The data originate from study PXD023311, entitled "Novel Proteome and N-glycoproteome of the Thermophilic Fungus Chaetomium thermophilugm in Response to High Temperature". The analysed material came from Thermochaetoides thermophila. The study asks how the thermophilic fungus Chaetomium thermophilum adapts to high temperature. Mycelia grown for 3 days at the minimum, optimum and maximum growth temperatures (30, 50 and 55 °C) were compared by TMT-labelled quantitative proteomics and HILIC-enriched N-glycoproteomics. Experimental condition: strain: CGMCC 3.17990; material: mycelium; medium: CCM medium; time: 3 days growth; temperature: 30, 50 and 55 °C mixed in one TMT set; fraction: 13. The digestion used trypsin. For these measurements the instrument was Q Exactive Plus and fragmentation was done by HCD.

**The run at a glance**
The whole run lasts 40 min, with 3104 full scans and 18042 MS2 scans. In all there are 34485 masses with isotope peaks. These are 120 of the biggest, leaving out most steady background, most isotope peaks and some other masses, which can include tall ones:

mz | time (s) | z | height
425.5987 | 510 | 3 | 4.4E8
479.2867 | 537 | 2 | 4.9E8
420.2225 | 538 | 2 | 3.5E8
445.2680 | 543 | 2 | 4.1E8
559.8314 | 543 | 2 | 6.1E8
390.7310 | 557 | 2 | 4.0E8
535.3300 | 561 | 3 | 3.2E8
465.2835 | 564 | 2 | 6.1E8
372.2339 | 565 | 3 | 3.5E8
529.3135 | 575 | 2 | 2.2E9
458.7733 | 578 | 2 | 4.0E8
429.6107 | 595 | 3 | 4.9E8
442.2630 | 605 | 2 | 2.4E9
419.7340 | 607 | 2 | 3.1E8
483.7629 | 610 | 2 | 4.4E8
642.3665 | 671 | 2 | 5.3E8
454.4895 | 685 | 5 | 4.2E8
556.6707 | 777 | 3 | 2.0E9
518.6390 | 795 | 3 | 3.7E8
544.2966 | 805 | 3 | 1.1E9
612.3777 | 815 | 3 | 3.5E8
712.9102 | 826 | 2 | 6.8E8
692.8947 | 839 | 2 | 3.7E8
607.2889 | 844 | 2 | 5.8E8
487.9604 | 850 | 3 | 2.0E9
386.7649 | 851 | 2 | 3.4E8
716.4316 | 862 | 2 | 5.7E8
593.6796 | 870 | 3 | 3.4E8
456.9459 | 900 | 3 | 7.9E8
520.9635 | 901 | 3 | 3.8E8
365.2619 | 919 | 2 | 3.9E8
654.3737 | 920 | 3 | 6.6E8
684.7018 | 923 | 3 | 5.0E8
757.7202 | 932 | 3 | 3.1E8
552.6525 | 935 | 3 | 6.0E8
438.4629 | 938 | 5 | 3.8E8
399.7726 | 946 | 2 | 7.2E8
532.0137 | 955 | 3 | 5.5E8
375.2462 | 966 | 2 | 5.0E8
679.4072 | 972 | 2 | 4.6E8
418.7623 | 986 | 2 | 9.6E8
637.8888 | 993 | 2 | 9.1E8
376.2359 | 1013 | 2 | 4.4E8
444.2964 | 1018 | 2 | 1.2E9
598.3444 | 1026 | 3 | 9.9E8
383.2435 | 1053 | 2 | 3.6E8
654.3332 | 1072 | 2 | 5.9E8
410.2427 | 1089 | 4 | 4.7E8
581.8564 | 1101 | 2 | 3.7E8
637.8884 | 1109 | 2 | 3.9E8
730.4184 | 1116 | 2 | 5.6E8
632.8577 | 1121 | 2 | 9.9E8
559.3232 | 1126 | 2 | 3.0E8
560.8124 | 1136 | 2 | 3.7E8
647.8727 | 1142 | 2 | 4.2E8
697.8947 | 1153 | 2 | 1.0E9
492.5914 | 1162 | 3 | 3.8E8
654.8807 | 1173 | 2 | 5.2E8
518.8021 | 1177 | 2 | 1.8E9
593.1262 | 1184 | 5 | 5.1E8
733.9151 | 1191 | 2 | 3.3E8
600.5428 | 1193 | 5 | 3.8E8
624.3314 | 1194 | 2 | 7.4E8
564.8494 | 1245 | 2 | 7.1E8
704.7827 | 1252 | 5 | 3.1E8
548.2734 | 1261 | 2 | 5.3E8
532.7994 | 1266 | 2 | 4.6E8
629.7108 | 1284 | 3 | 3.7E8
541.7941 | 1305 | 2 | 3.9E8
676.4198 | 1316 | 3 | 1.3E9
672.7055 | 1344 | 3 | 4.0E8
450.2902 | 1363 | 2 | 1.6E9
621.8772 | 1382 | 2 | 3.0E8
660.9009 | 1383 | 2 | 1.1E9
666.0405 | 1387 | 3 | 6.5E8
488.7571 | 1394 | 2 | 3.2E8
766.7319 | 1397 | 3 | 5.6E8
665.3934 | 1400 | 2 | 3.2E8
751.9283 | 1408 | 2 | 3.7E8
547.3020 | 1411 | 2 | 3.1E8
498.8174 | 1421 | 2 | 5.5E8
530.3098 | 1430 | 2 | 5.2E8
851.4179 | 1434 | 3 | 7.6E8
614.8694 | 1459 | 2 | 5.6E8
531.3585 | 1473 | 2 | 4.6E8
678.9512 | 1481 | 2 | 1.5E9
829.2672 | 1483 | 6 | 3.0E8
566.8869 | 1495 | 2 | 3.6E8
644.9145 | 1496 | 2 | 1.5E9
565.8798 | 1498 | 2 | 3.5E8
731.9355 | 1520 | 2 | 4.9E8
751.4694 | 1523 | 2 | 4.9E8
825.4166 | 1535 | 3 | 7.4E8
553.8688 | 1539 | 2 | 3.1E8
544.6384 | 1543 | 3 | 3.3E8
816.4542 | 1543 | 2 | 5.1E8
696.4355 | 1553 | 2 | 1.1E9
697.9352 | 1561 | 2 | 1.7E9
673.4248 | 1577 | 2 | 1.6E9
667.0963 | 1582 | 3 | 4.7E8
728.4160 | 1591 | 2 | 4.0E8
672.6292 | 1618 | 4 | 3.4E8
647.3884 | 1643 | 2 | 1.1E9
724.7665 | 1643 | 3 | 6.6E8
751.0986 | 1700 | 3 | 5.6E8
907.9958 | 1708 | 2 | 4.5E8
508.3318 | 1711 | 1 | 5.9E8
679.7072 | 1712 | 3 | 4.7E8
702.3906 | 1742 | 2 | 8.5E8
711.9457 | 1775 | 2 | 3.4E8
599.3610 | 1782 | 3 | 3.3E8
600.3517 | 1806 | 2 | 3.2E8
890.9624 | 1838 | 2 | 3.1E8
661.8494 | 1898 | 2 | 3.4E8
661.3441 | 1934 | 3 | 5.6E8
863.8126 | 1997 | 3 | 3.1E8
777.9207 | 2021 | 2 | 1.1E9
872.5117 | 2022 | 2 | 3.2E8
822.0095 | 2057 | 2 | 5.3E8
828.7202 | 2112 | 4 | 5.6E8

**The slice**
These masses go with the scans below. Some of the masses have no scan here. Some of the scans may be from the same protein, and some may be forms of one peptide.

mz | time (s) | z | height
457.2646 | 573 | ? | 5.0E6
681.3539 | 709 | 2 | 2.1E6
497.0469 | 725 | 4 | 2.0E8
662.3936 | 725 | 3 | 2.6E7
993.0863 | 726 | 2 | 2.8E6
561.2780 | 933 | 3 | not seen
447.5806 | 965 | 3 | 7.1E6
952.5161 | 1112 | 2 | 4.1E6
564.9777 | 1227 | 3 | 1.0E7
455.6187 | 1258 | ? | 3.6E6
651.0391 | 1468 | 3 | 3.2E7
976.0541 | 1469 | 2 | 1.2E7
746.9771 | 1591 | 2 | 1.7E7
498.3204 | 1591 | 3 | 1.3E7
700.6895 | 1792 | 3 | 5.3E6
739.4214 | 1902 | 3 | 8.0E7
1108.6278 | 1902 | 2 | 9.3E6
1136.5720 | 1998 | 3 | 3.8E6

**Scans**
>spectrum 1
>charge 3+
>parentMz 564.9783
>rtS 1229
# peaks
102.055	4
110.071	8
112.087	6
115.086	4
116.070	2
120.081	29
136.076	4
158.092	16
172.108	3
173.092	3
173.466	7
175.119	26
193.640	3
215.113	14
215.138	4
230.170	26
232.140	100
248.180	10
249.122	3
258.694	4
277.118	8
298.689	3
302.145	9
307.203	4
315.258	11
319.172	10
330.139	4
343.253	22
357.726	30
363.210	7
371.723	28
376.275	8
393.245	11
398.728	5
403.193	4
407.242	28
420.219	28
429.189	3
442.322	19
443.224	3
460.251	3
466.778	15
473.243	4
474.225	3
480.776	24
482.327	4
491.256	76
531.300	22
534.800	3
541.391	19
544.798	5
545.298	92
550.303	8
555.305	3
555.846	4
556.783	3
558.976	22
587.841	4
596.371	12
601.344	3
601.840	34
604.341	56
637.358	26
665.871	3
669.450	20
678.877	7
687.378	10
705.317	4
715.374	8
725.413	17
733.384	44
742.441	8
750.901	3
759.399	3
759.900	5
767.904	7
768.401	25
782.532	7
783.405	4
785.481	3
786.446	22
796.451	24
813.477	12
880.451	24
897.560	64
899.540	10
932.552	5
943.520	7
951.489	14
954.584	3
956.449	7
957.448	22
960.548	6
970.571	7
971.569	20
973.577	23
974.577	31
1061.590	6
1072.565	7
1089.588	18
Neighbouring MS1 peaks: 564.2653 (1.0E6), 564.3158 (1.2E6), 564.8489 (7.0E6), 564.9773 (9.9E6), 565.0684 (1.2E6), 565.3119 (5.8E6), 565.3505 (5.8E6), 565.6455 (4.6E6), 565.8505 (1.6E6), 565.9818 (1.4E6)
Ion assignments: 102.06 immonium E, 112.09 immonium R-NH3, 120.08 immonium F, 158.09 y1-NH3, 173.09 internal-AT, 175.12 y1, 193.64 b1++, 215.11 y2-NH3, 230.17 tag ion, 232.14 y2, 249.12 internal-FE-CO, 277.12 internal-FE, 298.69 b3-NH3++, 302.15 y3-NH3, 307.20 b3++, 319.17 y3, 363.21 b4-NH3++, 371.72 b4++, 398.73 b5-NH3++, 403.19 y4-NH3, 407.24 b5++, 420.22 y4, 473.24 y5-H2O, 480.78 b6++, 482.33 b2-NH3, 491.26 y5, 545.30 b7++, 558.98 precursor-H2O+++, 596.37 b3-NH3, 601.84 b8++, 604.34 y6, 637.36 b9++, 678.88 b10-H2O++, 715.37 y7-H2O, 725.41 b4-NH3, 733.38 y7, 742.44 b4, 750.90 b12-H2O++, 785.48 a5, 796.45 b5-NH3, 813.48 b5, 880.45 y8, 932.55 a6, 943.52 b6-NH3, 951.49 y9, 960.55 b6, 1061.59 a7, 1072.57 b7-NH3, 1089.59 b7
Top candidate: (tmt)-RINEAFEIATSGR
Probability correct: 99%
Protein: Acetolactate synthase (CTHT_0031330, G0S4K5, Chaetomium thermophilum)

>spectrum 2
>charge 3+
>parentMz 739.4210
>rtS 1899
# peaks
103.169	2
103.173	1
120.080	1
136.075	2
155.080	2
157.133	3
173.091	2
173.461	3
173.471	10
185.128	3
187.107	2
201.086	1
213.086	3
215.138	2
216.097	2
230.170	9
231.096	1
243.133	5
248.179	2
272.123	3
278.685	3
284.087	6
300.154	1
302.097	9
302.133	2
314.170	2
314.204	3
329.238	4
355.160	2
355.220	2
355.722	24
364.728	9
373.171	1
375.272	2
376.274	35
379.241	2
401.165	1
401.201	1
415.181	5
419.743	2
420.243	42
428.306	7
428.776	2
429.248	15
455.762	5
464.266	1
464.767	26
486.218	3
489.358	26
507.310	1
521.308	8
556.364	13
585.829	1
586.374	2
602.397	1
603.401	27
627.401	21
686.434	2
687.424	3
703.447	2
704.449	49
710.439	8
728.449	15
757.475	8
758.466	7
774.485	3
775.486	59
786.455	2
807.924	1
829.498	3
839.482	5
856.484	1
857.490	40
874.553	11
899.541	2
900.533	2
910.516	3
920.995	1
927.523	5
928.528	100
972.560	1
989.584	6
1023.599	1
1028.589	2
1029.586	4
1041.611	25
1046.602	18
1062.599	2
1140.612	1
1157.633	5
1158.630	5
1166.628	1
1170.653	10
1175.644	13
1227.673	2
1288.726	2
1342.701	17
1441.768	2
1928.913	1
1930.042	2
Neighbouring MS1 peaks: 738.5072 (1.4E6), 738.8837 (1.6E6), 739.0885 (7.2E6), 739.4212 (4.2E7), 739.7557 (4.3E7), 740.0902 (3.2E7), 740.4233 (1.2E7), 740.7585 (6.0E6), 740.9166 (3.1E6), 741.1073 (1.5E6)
Ion assignments: 155.08 internal-AT-H2O, 157.13 internal-AI-CO, 173.09 internal-AT, 185.13 internal-AI, 201.09 internal-EA, 213.09 internal-TE-H2O, 215.14 internal-IE-CO, 216.10 internal-TN, 230.17 tag ion, 231.10 internal-TE, 243.13 internal-IE, 272.12 internal-GDV, 284.09 internal-EGD-H2O, 300.15 internal-IEG, 302.10 internal-EGD, 302.13 internal-ATE, 314.17 internal-EAI, 329.24 b1, 373.17 internal-ATEA, 376.27 y1, 379.24 y5-H2O++, 401.17 internal-EGDV, 415.18 internal-IEGD, 428.31 b2, 428.78 y6-H2O++, 489.36 y2, 556.36 b3, 586.37 y3-NH3, 603.40 y3, 627.40 b4, 686.43 y4-H2O, 687.42 y4-NH3, 704.45 y4, 710.44 b5-H2O, 728.45 b5, 757.48 y5-H2O, 758.47 y5-NH3, 775.49 y5, 829.50 a6, 839.48 b6-H2O, 857.49 b6, 874.55 y6, 900.53 a7, 910.52 b7-H2O, 928.53 b7, 972.56 y7-NH3, 989.58 y7, 1023.60 b8-H2O, 1028.59 y8-H2O, 1041.61 b8, 1046.60 y8, 1157.63 y9-H2O, 1158.63 y9-H2O isotope, 1170.65 b9, 1175.64 y9, 1227.67 b10, 1288.73 y10, 1342.70 b11, 1441.77 b12
Top candidate: (tmt)-VVQATEAIEGDVATNLK(tmt)
Probability correct: 99%
Protein: Acetolactate synthase (CTHT_0031330, G0S4K5, Chaetomium thermophilum)

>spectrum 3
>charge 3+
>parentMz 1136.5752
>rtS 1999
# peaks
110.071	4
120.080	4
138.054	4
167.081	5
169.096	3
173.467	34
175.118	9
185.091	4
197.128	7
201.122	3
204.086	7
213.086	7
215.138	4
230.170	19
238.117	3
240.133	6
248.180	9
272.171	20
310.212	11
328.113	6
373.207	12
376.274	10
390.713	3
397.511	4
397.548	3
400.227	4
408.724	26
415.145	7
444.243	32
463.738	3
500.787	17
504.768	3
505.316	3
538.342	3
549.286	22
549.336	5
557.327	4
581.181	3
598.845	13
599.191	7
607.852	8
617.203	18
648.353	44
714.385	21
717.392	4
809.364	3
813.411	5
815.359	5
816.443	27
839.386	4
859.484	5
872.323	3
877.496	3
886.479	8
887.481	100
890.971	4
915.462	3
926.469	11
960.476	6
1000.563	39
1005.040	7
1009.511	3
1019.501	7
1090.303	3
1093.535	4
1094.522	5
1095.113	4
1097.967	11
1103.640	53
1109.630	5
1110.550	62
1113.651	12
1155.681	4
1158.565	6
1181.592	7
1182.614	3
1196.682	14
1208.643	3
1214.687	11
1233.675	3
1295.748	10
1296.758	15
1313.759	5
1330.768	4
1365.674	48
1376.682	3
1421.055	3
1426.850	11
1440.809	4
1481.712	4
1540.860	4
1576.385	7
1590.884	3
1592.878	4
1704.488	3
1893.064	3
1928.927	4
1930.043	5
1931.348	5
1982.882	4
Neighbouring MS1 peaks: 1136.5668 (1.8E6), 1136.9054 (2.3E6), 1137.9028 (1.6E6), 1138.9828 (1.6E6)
Ion assignments: 120.08 immonium F, 167.08 internal-PS-H2O, 169.10 internal-PA, 175.12 y1, 185.09 internal-PS, 197.13 internal-VP, 201.12 internal-TV, 213.09 internal-PD, 215.14 internal-IT, 230.17 tag ion, 240.13 internal-PAA, 272.17 y2, 310.21 internal-VLP, 328.11 internal-PDD, 400.23 y3, 415.15 internal-PDDS, 463.74 y8++, 549.29 b3, 617.20 internal-PDDSSD, 648.35 b4, 714.39 y6, 816.44 b6, 859.48 a7, 887.48 b7, 926.47 y8, 1000.56 b8, 1093.54 y10-NH3, 1110.55 y10, 1113.65 b9, 1181.59 y11, 1196.68 b10-H2O, 1214.69 b10, 1295.75 b11-H2O, 1296.76 b11-H2O isotope, 1313.76 b11, 1365.67 y13, 1426.85 b12
Top candidate: (tmt)-GFDVPAAIITVLPDDSSDPSAPSPDSNLQPR
Probability correct: 99%
Protein: Uncharacterized protein (CTHT_0064380, G0SEN5, Chaetomium thermophilum)

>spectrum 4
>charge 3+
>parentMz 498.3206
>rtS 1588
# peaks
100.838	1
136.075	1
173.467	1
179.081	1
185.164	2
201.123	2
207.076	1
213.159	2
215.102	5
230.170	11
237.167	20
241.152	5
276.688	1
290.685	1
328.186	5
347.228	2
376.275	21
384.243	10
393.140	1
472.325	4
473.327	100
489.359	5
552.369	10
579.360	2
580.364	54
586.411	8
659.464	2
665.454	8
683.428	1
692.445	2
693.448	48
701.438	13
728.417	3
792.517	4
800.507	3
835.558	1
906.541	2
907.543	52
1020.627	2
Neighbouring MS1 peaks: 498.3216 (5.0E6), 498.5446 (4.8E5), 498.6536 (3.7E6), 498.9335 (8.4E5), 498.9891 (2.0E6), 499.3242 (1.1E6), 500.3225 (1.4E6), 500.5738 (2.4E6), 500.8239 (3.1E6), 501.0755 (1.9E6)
Ion assignments: 185.16 internal-VL-CO, 213.16 internal-VL, 215.10 internal-VD, 230.17 tag ion, 237.17 y2++, 328.19 internal-LVD, 376.28 y1, 384.24 b2, 473.33 y2, 552.37 a4, 580.36 b4, 586.41 y3, 665.45 a5, 683.43 y4-H2O, 693.45 b5, 701.44 y4, 792.52 b6, 800.51 y5, 907.54 b7, 1020.63 b8
Top candidate: (tmt)-PGPVLVDLPK(tmt)
Probability correct: 99%
Protein: Acetolactate synthase (CTHT_0031330, G0S4K5, Chaetomium thermophilum)

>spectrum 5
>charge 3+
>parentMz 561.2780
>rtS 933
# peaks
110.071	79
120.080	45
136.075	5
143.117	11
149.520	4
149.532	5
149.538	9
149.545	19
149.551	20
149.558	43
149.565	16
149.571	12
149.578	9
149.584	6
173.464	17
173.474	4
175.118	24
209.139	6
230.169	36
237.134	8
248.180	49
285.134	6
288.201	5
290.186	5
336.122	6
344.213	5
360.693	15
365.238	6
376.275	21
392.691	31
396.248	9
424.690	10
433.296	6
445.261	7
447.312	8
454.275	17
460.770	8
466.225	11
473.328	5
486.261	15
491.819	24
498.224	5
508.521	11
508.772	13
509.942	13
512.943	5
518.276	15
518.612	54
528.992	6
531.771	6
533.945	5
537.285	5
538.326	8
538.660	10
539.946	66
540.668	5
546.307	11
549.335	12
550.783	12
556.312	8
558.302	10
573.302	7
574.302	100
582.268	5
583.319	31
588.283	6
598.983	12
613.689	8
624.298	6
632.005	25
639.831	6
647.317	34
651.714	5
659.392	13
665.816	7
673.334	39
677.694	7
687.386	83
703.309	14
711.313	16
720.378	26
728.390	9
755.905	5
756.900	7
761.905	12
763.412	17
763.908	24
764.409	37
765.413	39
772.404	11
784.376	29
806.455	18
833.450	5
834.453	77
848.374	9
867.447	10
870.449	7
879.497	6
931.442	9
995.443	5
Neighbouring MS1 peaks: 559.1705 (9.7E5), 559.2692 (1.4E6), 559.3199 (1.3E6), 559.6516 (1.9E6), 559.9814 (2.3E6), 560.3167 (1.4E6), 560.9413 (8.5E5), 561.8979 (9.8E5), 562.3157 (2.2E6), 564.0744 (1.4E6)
Ion assignments: 110.07 immonium H, 120.08 immonium F, 175.12 y1, 230.17 tag ion, 288.20 y2, 392.69 y6-CH4SO++, 424.69 y6++, 445.26 b3, 466.23 y7-CH4SO++, 486.26 b7++, 498.22 y7++, 518.28 y4-CH4SO, 539.95 precursor-CH4SO+++, 546.31 a4, 550.78 b8++, 574.30 b4, 582.27 y4, 624.30 b9++, 647.32 y5-CH4SO, 659.39 a5, 687.39 b5, 711.31 y5, 784.38 y6-CH4SO, 806.46 a6, 834.45 b6, 848.37 y6, 931.44 y7-CH4SO, 995.44 y7
Top candidate: (tmt)-TGGEIFHEM(ox)M(ox)LR
Probability correct: 99%
Protein: Acetolactate synthase (CTHT_0031330, G0S4K5, Chaetomium thermophilum)

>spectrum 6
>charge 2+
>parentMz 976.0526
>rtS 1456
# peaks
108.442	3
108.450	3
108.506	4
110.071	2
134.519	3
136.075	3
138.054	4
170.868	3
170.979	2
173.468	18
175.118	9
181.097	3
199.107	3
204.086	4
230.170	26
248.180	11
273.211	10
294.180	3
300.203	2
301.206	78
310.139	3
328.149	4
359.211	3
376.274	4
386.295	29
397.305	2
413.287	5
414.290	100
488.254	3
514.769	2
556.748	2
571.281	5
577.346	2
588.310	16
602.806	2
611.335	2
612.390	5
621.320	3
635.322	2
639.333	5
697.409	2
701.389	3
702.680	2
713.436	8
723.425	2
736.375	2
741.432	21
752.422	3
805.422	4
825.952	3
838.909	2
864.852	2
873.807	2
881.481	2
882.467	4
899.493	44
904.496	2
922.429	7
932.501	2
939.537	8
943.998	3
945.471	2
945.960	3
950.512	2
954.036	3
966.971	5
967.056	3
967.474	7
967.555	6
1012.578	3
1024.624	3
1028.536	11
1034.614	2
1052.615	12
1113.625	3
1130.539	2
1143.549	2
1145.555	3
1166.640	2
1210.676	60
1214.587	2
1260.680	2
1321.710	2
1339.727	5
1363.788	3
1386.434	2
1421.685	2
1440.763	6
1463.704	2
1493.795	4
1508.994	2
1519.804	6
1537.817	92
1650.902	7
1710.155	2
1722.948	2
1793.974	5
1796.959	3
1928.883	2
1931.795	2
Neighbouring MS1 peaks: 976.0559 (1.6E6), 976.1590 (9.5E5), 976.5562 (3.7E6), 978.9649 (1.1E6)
Ion assignments: 175.12 y1, 181.10 internal-PT-H2O, 199.11 internal-PT, 230.17 tag ion, 273.21 a1, 301.21 b1, 310.14 internal-PTE-H2O, 328.15 internal-PTE, 386.30 a2, 414.29 b2, 571.28 y6-NH3, 588.31 y6, 612.39 b4, 639.33 internal-PTEPTI, 701.39 y7, 713.44 a5, 723.43 b5-H2O, 741.43 b5, 825.95 y16++, 881.48 y9-H2O, 882.47 y9-NH3, 899.49 y9, 939.54 b7, 967.06 precursor-H2O++, 967.56 precursor-H2O++ isotope, 1012.58 y10, 1024.62 a8, 1034.61 b8-H2O, 1052.62 b8, 1113.63 y11, 1210.68 y12, 1321.71 y13-H2O, 1339.73 y13, 1363.79 b11, 1440.76 y14, 1519.80 y15-H2O, 1537.82 y15, 1650.90 y16
Top candidate: (tmt)-AIPTEPTIPTIPSAASR
Probability correct: 99%
Protein: Acetolactate synthase (CTHT_0031330, G0S4K5, Chaetomium thermophilum)

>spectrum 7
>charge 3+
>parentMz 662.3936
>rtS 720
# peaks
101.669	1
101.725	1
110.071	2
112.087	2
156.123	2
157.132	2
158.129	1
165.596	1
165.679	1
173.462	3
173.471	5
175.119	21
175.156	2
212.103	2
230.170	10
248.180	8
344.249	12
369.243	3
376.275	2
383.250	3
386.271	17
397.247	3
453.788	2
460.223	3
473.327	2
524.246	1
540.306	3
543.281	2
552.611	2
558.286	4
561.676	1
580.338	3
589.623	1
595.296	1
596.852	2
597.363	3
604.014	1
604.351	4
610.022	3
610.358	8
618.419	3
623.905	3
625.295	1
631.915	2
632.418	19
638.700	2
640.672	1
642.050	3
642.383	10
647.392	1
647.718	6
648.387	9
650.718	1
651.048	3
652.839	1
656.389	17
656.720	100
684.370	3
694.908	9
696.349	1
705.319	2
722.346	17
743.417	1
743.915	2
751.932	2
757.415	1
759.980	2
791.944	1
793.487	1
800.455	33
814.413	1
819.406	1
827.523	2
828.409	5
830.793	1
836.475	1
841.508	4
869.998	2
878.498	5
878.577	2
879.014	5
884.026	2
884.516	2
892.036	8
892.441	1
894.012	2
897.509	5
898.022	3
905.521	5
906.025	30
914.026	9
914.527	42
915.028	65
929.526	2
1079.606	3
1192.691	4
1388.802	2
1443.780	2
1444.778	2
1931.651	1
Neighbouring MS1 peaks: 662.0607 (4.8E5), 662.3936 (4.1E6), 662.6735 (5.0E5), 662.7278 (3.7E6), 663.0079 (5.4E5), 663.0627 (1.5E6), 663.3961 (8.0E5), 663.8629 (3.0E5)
Ion assignments: 112.09 immonium R-NH3, 175.12 y1, 212.10 internal-PN, 230.17 tag ion, 386.27 b1, 397.25 b5++, 453.79 b6++, 524.25 y4, 540.31 y7++, 580.34 b3-NH3, 596.85 y8++, 597.36 b3, 623.91 b7-NH3++, 625.30 y5, 632.42 b7++, 656.39 precursor-H2O+++, 656.72 precursor-NH3+++, 694.91 y10++, 705.32 y6-NH3, 722.35 y6, 743.42 y11-NH3++, 743.92 y11-NH3++ isotope, 751.93 y11++, 759.98 b10++, 791.94 y12-NH3++, 793.49 b5, 800.46 y12++, 841.51 b11++, 897.51 b12-NH3++, 906.03 b12++, 1079.61 y7, 1192.69 y8, 1388.80 y10
Top candidate: (tmt)-RPNPVLK(tmt)PTGYER
Probability correct: 99%
Protein: Alternative oxidase (CTHT_0031430, G0S4L5, Chaetomium thermophilum)

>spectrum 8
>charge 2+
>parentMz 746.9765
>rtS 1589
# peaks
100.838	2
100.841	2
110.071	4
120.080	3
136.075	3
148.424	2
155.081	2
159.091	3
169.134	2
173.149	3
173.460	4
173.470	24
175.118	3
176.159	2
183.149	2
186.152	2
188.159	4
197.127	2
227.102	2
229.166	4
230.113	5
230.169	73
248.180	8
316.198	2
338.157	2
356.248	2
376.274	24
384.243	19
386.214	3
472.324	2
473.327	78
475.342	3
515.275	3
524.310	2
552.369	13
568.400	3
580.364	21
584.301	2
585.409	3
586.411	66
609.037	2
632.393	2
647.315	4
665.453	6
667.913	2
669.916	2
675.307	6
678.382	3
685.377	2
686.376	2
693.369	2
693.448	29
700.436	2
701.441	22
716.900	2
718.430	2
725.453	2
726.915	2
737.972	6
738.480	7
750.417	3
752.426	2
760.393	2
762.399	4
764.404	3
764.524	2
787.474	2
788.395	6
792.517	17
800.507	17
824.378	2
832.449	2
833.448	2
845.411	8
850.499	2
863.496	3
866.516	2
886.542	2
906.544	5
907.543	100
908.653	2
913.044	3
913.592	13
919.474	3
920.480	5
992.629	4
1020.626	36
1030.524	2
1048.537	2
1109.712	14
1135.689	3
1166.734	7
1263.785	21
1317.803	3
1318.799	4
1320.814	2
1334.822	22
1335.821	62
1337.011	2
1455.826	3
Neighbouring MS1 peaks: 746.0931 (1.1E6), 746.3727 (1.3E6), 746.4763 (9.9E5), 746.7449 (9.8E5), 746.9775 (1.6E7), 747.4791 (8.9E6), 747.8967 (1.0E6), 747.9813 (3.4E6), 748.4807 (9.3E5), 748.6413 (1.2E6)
The same neutral mass as scan 4, in a different charge state and at about the same time. Recurring here: scan 4's b6, b7, b8, y1, y2, y3, y4 and y5.
Ion assignments: 155.08 internal-GP, 169.13 internal-PV-CO, 197.13 internal-PV, 230.17 tag ion, 356.25 a2, 376.27 y1, 384.24 b2, 473.33 y2, 524.31 internal-PVLVD, 552.37 a4, 568.40 y3-H2O, 580.36 b4, 586.41 y3, 665.45 a5, 693.45 b5, 701.44 y4, 737.97 precursor-H2O++, 738.48 precursor-H2O++ isotope, 764.52 a6, 792.52 b6, 800.51 y5, 907.54 b7, 913.59 y6, 992.63 a8, 1020.63 b8, 1109.71 y8, 1166.73 y9
Top candidate: (tmt)-PGPVLVDLPK(tmt)
Probability correct: 99%
Protein: Acetolactate synthase (CTHT_0031330, G0S4K5, Chaetomium thermophilum)

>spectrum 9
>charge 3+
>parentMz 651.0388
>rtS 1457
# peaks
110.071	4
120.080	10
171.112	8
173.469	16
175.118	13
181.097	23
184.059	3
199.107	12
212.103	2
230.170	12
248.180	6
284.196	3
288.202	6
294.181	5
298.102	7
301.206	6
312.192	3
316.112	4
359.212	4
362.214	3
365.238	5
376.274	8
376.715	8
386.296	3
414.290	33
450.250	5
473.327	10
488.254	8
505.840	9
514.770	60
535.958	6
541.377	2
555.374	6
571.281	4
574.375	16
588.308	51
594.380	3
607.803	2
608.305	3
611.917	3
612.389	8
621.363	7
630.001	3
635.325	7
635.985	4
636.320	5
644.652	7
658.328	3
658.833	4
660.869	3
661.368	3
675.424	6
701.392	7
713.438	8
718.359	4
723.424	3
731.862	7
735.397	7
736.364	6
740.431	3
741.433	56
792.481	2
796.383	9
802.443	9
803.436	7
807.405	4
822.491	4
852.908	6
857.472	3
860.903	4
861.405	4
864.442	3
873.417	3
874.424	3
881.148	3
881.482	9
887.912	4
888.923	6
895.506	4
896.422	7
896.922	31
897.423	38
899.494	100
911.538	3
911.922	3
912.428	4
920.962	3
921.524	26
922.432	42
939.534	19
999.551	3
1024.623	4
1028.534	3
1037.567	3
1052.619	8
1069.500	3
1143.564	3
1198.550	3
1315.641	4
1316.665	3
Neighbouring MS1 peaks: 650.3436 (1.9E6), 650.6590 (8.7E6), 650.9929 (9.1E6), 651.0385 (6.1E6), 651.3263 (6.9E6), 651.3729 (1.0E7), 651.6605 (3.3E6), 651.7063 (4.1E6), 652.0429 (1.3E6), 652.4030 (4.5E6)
Same neutral mass as scan 6, at another charge and at about the same time. Shared peaks include that scan's b4, b5, b7, b8, y1, y6, y7 and y9.
Ion assignments: 175.12 y1, 230.17 tag ion, 294.18 internal-IPT-H2O, 301.21 b1, 312.19 internal-IPT, 386.30 a2, 414.29 b2, 450.25 y9++, 571.28 y6-NH3, 588.31 y6, 594.38 b4-H2O, 612.39 b4, 701.39 y7, 713.44 a5, 723.42 b5-H2O, 741.43 b5, 802.44 y8, 881.48 y9-H2O, 899.49 y9, 911.54 a7, 921.52 b7-H2O, 939.53 b7, 1024.62 a8, 1052.62 b8
Top candidate: (tmt)-AIPTEPTIPTIPSAASR
Probability correct: 99%
Protein: Acetolactate synthase (CTHT_0031330, G0S4K5, Chaetomium thermophilum)

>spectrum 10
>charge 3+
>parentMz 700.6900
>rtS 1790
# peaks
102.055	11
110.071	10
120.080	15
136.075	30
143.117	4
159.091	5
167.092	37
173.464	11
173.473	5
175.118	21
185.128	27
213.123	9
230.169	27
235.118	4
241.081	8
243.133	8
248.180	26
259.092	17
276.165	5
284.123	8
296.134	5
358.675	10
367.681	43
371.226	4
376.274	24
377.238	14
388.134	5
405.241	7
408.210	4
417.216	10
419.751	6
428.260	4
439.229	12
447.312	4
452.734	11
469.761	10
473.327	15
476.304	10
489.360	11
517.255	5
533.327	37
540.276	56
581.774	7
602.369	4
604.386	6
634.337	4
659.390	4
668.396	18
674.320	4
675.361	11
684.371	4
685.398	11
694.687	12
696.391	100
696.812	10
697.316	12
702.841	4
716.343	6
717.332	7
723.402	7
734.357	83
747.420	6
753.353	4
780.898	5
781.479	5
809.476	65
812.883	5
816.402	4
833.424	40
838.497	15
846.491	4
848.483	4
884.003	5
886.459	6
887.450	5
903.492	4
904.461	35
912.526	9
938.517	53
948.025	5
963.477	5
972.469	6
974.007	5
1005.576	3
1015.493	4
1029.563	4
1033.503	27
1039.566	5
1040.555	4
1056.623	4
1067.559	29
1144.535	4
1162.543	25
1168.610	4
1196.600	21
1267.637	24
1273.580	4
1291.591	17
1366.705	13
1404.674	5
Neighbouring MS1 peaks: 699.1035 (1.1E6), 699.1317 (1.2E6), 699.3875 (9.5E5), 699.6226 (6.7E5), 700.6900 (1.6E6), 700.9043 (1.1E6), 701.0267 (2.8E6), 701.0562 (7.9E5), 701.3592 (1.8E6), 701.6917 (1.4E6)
Ion assignments: 102.06 immonium E, 110.07 immonium H, 120.08 immonium F, 136.08 immonium Y, 175.12 y1, 230.17 tag ion, 241.08 internal-EE-H2O, 243.13 internal-LE, 259.09 internal-EE, 276.17 y2, 296.13 internal-H(cam)T, 358.68 y5-H2O++, 367.68 y5++, 377.24 b1, 388.13 internal-EEE, 408.21 y6-H2O++, 417.22 y6++, 439.23 y3, 452.73 y7++, 476.30 b2, 517.26 y8++, 533.33 b3, 540.28 y4, 581.77 y9++, 668.40 a4, 694.69 precursor-H2O+++, 696.39 b4, 702.84 y11++, 716.34 y5-H2O, 717.33 y5-NH3, 734.36 y5, 780.90 b11++, 781.48 a5, 809.48 b5, 812.88 y13++, 816.40 y6-NH3, 833.42 y6, 904.46 y7, 938.52 b6, 963.48 b14++, 1015.49 y8-H2O, 1033.50 y8, 1039.57 a7, 1067.56 b7, 1144.54 y9-H2O, 1162.54 y9, 1168.61 a8, 1196.60 b8, 1267.64 b9, 1273.58 y10-H2O, 1291.59 y10, 1366.71 b10, 1404.67 y11
Top candidate: (tmt)-FVGYLEEEAVH(cam)TYTR
Probability correct: 90%
Protein: Alternative oxidase (CTHT_0031430, G0S4L5, Chaetomium thermophilum)

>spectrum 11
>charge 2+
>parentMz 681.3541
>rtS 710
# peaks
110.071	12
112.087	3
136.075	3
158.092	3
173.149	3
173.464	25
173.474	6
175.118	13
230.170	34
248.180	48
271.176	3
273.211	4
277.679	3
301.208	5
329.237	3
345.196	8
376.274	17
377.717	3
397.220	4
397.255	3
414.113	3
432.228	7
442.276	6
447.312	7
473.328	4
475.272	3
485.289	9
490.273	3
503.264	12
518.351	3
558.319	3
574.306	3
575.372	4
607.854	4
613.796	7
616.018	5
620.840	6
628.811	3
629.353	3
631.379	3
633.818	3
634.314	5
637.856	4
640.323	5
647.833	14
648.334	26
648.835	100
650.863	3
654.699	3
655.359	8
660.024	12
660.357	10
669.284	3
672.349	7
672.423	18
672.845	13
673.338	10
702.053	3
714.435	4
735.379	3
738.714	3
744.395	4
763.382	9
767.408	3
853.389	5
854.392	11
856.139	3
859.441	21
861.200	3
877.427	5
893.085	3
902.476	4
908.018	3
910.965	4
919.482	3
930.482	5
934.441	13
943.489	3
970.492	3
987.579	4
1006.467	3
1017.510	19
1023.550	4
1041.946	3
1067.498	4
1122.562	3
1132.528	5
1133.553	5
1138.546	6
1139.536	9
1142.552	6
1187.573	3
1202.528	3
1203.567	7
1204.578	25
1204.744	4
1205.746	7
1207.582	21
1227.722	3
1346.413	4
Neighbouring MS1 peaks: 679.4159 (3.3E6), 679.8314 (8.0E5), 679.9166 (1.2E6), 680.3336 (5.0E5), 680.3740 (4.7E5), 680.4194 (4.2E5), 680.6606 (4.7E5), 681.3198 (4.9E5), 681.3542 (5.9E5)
Ion assignments: 112.09 immonium R-NH3, 136.08 immonium Y, 158.09 y1-NH3, 175.12 y1, 230.17 tag ion, 345.20 b1, 432.23 b2, 475.27 a3, 503.26 b3, 672.35 precursor-H2O++, 672.85 precursor-NH3++, 763.38 b5, 859.44 y8, 877.43 b6, 930.48 y9, 934.44 b7, 1017.51 y10
Top candidate: (tmt)-DSAPYNGPVGR
Probability correct: 90%
Protein: Putative chitin synthase regulatory factor (CTHT_0014410, G0S1Q2, Chaetomium thermophilum)

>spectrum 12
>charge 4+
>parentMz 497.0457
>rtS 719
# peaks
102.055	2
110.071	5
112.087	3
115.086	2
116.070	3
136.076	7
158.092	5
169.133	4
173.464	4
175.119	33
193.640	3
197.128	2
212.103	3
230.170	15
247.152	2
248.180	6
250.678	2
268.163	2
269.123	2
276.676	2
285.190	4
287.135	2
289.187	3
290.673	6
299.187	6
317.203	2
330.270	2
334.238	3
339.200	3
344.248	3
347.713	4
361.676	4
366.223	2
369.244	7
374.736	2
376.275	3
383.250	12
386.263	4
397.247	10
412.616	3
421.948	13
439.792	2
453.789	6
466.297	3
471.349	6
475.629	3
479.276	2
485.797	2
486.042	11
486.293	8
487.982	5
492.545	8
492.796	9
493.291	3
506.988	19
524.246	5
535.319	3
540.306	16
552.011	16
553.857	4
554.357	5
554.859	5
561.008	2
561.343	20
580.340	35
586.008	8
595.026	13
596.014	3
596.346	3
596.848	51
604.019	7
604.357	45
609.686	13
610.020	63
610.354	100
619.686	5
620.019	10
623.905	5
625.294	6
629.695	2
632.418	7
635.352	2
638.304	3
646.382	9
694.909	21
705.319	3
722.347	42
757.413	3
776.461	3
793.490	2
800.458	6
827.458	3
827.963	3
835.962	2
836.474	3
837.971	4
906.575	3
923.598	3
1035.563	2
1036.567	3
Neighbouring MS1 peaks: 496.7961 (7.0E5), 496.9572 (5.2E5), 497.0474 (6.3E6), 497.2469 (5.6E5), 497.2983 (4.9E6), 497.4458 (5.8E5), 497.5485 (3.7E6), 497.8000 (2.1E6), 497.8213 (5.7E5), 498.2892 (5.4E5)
The same neutral mass as scan 7, at another charge and at about the same time. The peaks in common include that scan's y1, y4, y5, y6, y7++, y8++, y10++ and y12++.
Ion assignments: 102.06 immonium E, 112.09 immonium R-NH3, 136.08 immonium Y, 158.09 y1-NH3, 169.13 internal-PV-CO, 175.12 y1, 193.64 b1++, 197.13 internal-PV, 212.10 internal-PN, 230.17 tag ion, 287.14 y2-NH3, 290.67 b3-NH3++, 299.19 b3++, 339.20 b4-NH3++, 347.71 b4++, 361.68 y6++, 397.25 b5++, 421.95 b7+++, 453.79 b6++, 466.30 b2-NH3, 471.35 internal-LK(tmt), 487.98 b9+++, 492.55 precursor-H2O++++, 492.80 precursor-NH3++++, 506.99 b10+++, 524.25 y4, 540.31 y7++, 561.34 b11+++, 580.34 b3-NH3, 596.85 y8++, 604.36 b12+++, 623.91 b7-NH3++, 625.29 y5, 632.42 b7++, 646.38 y9++, 694.91 y10++, 705.32 y6-NH3, 722.35 y6, 776.46 b5-NH3, 793.49 b5, 800.46 y12++, 906.58 b6
Top candidate: (tmt)-RPNPVLK(tmt)PTGYER
Probability correct: 99%
Protein: Alternative oxidase (CTHT_0031430, G0S4L5, Chaetomium thermophilum)

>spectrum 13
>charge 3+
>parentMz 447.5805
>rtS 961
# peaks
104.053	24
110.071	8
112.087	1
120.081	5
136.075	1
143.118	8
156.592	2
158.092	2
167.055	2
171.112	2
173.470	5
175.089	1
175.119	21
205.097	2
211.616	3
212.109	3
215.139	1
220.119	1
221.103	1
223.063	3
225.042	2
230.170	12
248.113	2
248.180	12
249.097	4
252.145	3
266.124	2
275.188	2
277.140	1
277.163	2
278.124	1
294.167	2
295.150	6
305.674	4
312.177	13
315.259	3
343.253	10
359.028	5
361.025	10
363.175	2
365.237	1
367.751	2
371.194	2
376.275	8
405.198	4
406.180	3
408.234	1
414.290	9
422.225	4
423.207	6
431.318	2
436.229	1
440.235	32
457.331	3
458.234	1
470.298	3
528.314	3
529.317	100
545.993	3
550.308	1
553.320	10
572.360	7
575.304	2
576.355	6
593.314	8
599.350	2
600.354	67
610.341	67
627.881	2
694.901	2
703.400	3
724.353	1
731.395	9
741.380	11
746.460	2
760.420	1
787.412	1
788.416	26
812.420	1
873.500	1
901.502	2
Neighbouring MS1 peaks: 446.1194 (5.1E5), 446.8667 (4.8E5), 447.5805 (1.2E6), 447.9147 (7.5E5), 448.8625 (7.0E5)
Ion assignments: 104.05 immonium M, 110.07 immonium H, 112.09 immonium R-NH3, 143.12 internal-GI-CO, 156.59 y2++, 158.09 y1-NH3, 171.11 internal-GI, 175.12 y1, 212.11 y3-NH3++, 230.17 tag ion, 266.12 internal-QH, 277.16 y4++, 294.17 y2-H2O, 295.15 y2-NH3, 305.67 y5++, 312.18 y2, 315.26 a1, 343.25 b1, 371.19 y6++, 414.29 b2, 422.23 y3-H2O, 423.21 y3-NH3, 436.23 internal-GIQH, 440.24 y3, 529.32 b3, 553.32 y4, 572.36 a4, 575.30 b9-NH3++, 593.31 y5-NH3, 600.35 b4, 610.34 y5, 703.40 a5, 724.35 y6-NH3, 731.40 b5, 741.38 y6, 760.42 a6, 788.42 b6, 812.42 y7, 873.50 a7, 901.50 b7
Top candidate: (tmt)-LADAMGIQHR
Probability correct: 99%
Protein: Acetolactate synthase (CTHT_0031330, G0S4K5, Chaetomium thermophilum)

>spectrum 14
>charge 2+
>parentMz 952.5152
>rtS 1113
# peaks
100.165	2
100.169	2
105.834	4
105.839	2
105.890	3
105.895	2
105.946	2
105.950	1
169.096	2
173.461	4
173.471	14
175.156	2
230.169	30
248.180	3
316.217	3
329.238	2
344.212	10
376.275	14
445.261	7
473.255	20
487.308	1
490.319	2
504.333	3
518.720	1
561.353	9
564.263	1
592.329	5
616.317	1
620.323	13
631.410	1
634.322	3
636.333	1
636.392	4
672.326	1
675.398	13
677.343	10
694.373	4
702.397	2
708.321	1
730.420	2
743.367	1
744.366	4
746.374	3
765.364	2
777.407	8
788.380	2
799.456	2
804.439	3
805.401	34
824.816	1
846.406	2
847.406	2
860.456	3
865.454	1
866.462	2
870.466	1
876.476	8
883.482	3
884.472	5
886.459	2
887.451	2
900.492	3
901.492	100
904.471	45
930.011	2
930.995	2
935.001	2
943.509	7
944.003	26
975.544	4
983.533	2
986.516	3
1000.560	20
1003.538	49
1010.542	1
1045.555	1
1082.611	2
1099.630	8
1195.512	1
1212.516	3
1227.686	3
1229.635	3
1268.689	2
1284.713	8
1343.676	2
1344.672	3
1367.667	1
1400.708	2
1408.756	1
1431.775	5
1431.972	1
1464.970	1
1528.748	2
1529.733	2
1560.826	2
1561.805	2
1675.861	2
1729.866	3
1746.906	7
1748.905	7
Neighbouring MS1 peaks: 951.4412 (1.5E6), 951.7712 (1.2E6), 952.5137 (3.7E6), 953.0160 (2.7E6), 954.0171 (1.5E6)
Ion assignments: 230.17 tag ion, 316.22 a1, 344.21 b1, 376.28 y1, 445.26 a2, 473.26 b2, 487.31 y2-NH3, 504.33 y2, 561.35 y3, 592.33 a3, 620.32 b3, 675.40 y4, 677.34 b4, 777.41 a5, 788.38 b5-NH3, 804.44 y5, 805.40 b5, 876.48 a6, 883.48 y6-H2O, 884.47 y6-NH3, 886.46 b6-H2O, 887.45 b6-NH3, 901.49 y6, 904.47 b6, 943.51 precursor-H2O++, 944.00 precursor-NH3++, 975.54 a7, 983.53 y7-NH3, 986.52 b7-NH3, 1000.56 y7, 1003.54 b7, 1082.61 y8-NH3, 1099.63 y8, 1227.69 y9, 1229.64 b9, 1284.71 y10, 1343.68 b10, 1344.67 b10 isotope, 1400.71 b11, 1431.78 y11, 1528.75 b12, 1560.83 y12
Top candidate: (tmt)-NEFGQVVPENGQK(tmt)
Probability correct: 99%
Protein: Beta-xylanase (CTHT_0050050, G0SBF1, Chaetomium thermophilum)

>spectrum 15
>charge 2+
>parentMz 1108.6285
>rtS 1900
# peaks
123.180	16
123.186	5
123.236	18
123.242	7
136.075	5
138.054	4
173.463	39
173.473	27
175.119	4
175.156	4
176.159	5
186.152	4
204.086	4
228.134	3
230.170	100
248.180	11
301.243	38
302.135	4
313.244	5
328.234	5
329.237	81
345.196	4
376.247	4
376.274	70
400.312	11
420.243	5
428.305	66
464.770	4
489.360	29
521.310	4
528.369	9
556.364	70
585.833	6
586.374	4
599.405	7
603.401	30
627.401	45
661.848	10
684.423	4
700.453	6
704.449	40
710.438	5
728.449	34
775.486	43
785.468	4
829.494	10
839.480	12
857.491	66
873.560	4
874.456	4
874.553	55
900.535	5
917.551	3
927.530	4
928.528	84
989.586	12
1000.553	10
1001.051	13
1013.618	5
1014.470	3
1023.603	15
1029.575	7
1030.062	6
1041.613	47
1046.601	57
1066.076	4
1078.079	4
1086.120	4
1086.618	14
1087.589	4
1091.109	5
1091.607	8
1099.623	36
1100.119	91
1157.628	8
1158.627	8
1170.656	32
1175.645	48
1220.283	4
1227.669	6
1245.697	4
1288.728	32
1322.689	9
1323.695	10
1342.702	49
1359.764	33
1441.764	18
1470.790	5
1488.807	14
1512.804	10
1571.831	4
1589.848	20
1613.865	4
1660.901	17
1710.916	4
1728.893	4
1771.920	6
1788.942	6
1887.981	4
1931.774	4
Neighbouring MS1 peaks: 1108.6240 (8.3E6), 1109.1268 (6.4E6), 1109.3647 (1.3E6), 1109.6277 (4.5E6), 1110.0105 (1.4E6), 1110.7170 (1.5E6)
The same neutral mass as scan 2, at another charge and at about the same time. The peaks in common include scan 2's y3, y4, y5, y6, y7, y8, y9 and y10.
Ion assignments: 228.13 internal-VQ, 230.17 tag ion, 301.24 a1, 302.14 internal-ATE, 329.24 b1, 376.27 y1, 400.31 a2, 428.31 b2, 489.36 y2, 528.37 a3, 556.36 b3, 586.37 y3-NH3, 599.41 a4, 603.40 y3, 627.40 b4, 700.45 a5, 704.45 y4, 710.44 b5-H2O, 728.45 b5, 775.49 y5, 829.49 a6, 839.48 b6-H2O, 857.49 b6, 874.55 y6, 900.54 a7, 928.53 b7, 989.59 y7, 1013.62 a8, 1023.60 b8-H2O, 1029.58 y8-NH3, 1041.61 b8, 1046.60 y8, 1099.62 precursor-H2O++, 1100.12 precursor-NH3++, 1157.63 y9-H2O, 1158.63 y9-NH3, 1170.66 b9, 1175.65 y9, 1227.67 b10, 1288.73 y10, 1342.70 b11, 1359.76 y11, 1441.76 b12, 1470.79 y12-H2O, 1488.81 y12, 1512.80 b13, 1571.83 y13-H2O, 1589.85 y13, 1613.87 b14, 1660.90 y14, 1771.92 y15-NH3, 1788.94 y15
Top candidate: (tmt)-VVQATEAIEGDVATNLK(tmt)
Probability correct: 99%
Protein: Acetolactate synthase (CTHT_0031330, G0S4K5, Chaetomium thermophilum)

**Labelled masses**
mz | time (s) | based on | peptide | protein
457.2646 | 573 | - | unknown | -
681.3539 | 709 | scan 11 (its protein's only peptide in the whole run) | (tmt)-DSAPYNGPVGR | Putative chitin synthase regulatory factor (G0S1Q2) (rests on one peptide)
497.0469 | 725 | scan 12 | (tmt)-RPNPVLK(tmt)PTGYER | Alternative oxidase (G0S4L5)
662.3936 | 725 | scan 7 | (tmt)-RPNPVLK(tmt)PTGYER | Alternative oxidase (G0S4L5)
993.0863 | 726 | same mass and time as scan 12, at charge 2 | (tmt)-RPNPVLK(tmt)PTGYER | Alternative oxidase (G0S4L5)
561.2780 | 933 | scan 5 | (tmt)-TGGEIFHEM(ox)M(ox)LR | Acetolactate synthase (G0S4K5)
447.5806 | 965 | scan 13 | (tmt)-LADAMGIQHR | Acetolactate synthase (G0S4K5)
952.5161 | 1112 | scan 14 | (tmt)-NEFGQVVPENGQK(tmt) | Beta-xylanase (G0SBF1)
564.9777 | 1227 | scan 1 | (tmt)-RINEAFEIATSGR | Acetolactate synthase (G0S4K5)
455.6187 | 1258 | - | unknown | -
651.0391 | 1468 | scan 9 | (tmt)-AIPTEPTIPTIPSAASR | Acetolactate synthase (G0S4K5)
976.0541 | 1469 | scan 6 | (tmt)-AIPTEPTIPTIPSAASR | Acetolactate synthase (G0S4K5)
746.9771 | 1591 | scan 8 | (tmt)-PGPVLVDLPK(tmt) | Acetolactate synthase (G0S4K5)
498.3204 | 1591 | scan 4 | (tmt)-PGPVLVDLPK(tmt) | Acetolactate synthase (G0S4K5)
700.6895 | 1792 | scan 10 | (tmt)-FVGYLEEEAVH(cam)TYTR | Alternative oxidase (G0S4L5)
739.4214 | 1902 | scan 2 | (tmt)-VVQATEAIEGDVATNLK(tmt) | Acetolactate synthase (G0S4K5)
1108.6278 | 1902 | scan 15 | (tmt)-VVQATEAIEGDVATNLK(tmt) | Acetolactate synthase (G0S4K5)
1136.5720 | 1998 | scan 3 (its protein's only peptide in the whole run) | (tmt)-GFDVPAAIITVLPDDSSDPSAPSPDSNLQPR | Uncharacterized protein (G0SEN5) (rests on one peptide)

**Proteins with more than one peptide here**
- Scans 1, 2, 4, 5, 6, 8, 9, 13 and 15: 6 peptides of Acetolactate synthase (CTHT_0031330, G0S4K5, Chaetomium thermophilum). These scans cover residues 96-107, 232-254, 264-280, 421-437 and 616-625 of its 696 residues.
- Scans 7, 10 and 12: 2 peptides of Alternative oxidase (CTHT_0031430, G0S4L5, Chaetomium thermophilum). These scans cover residues 111-125 and 204-216 of its 221 residues.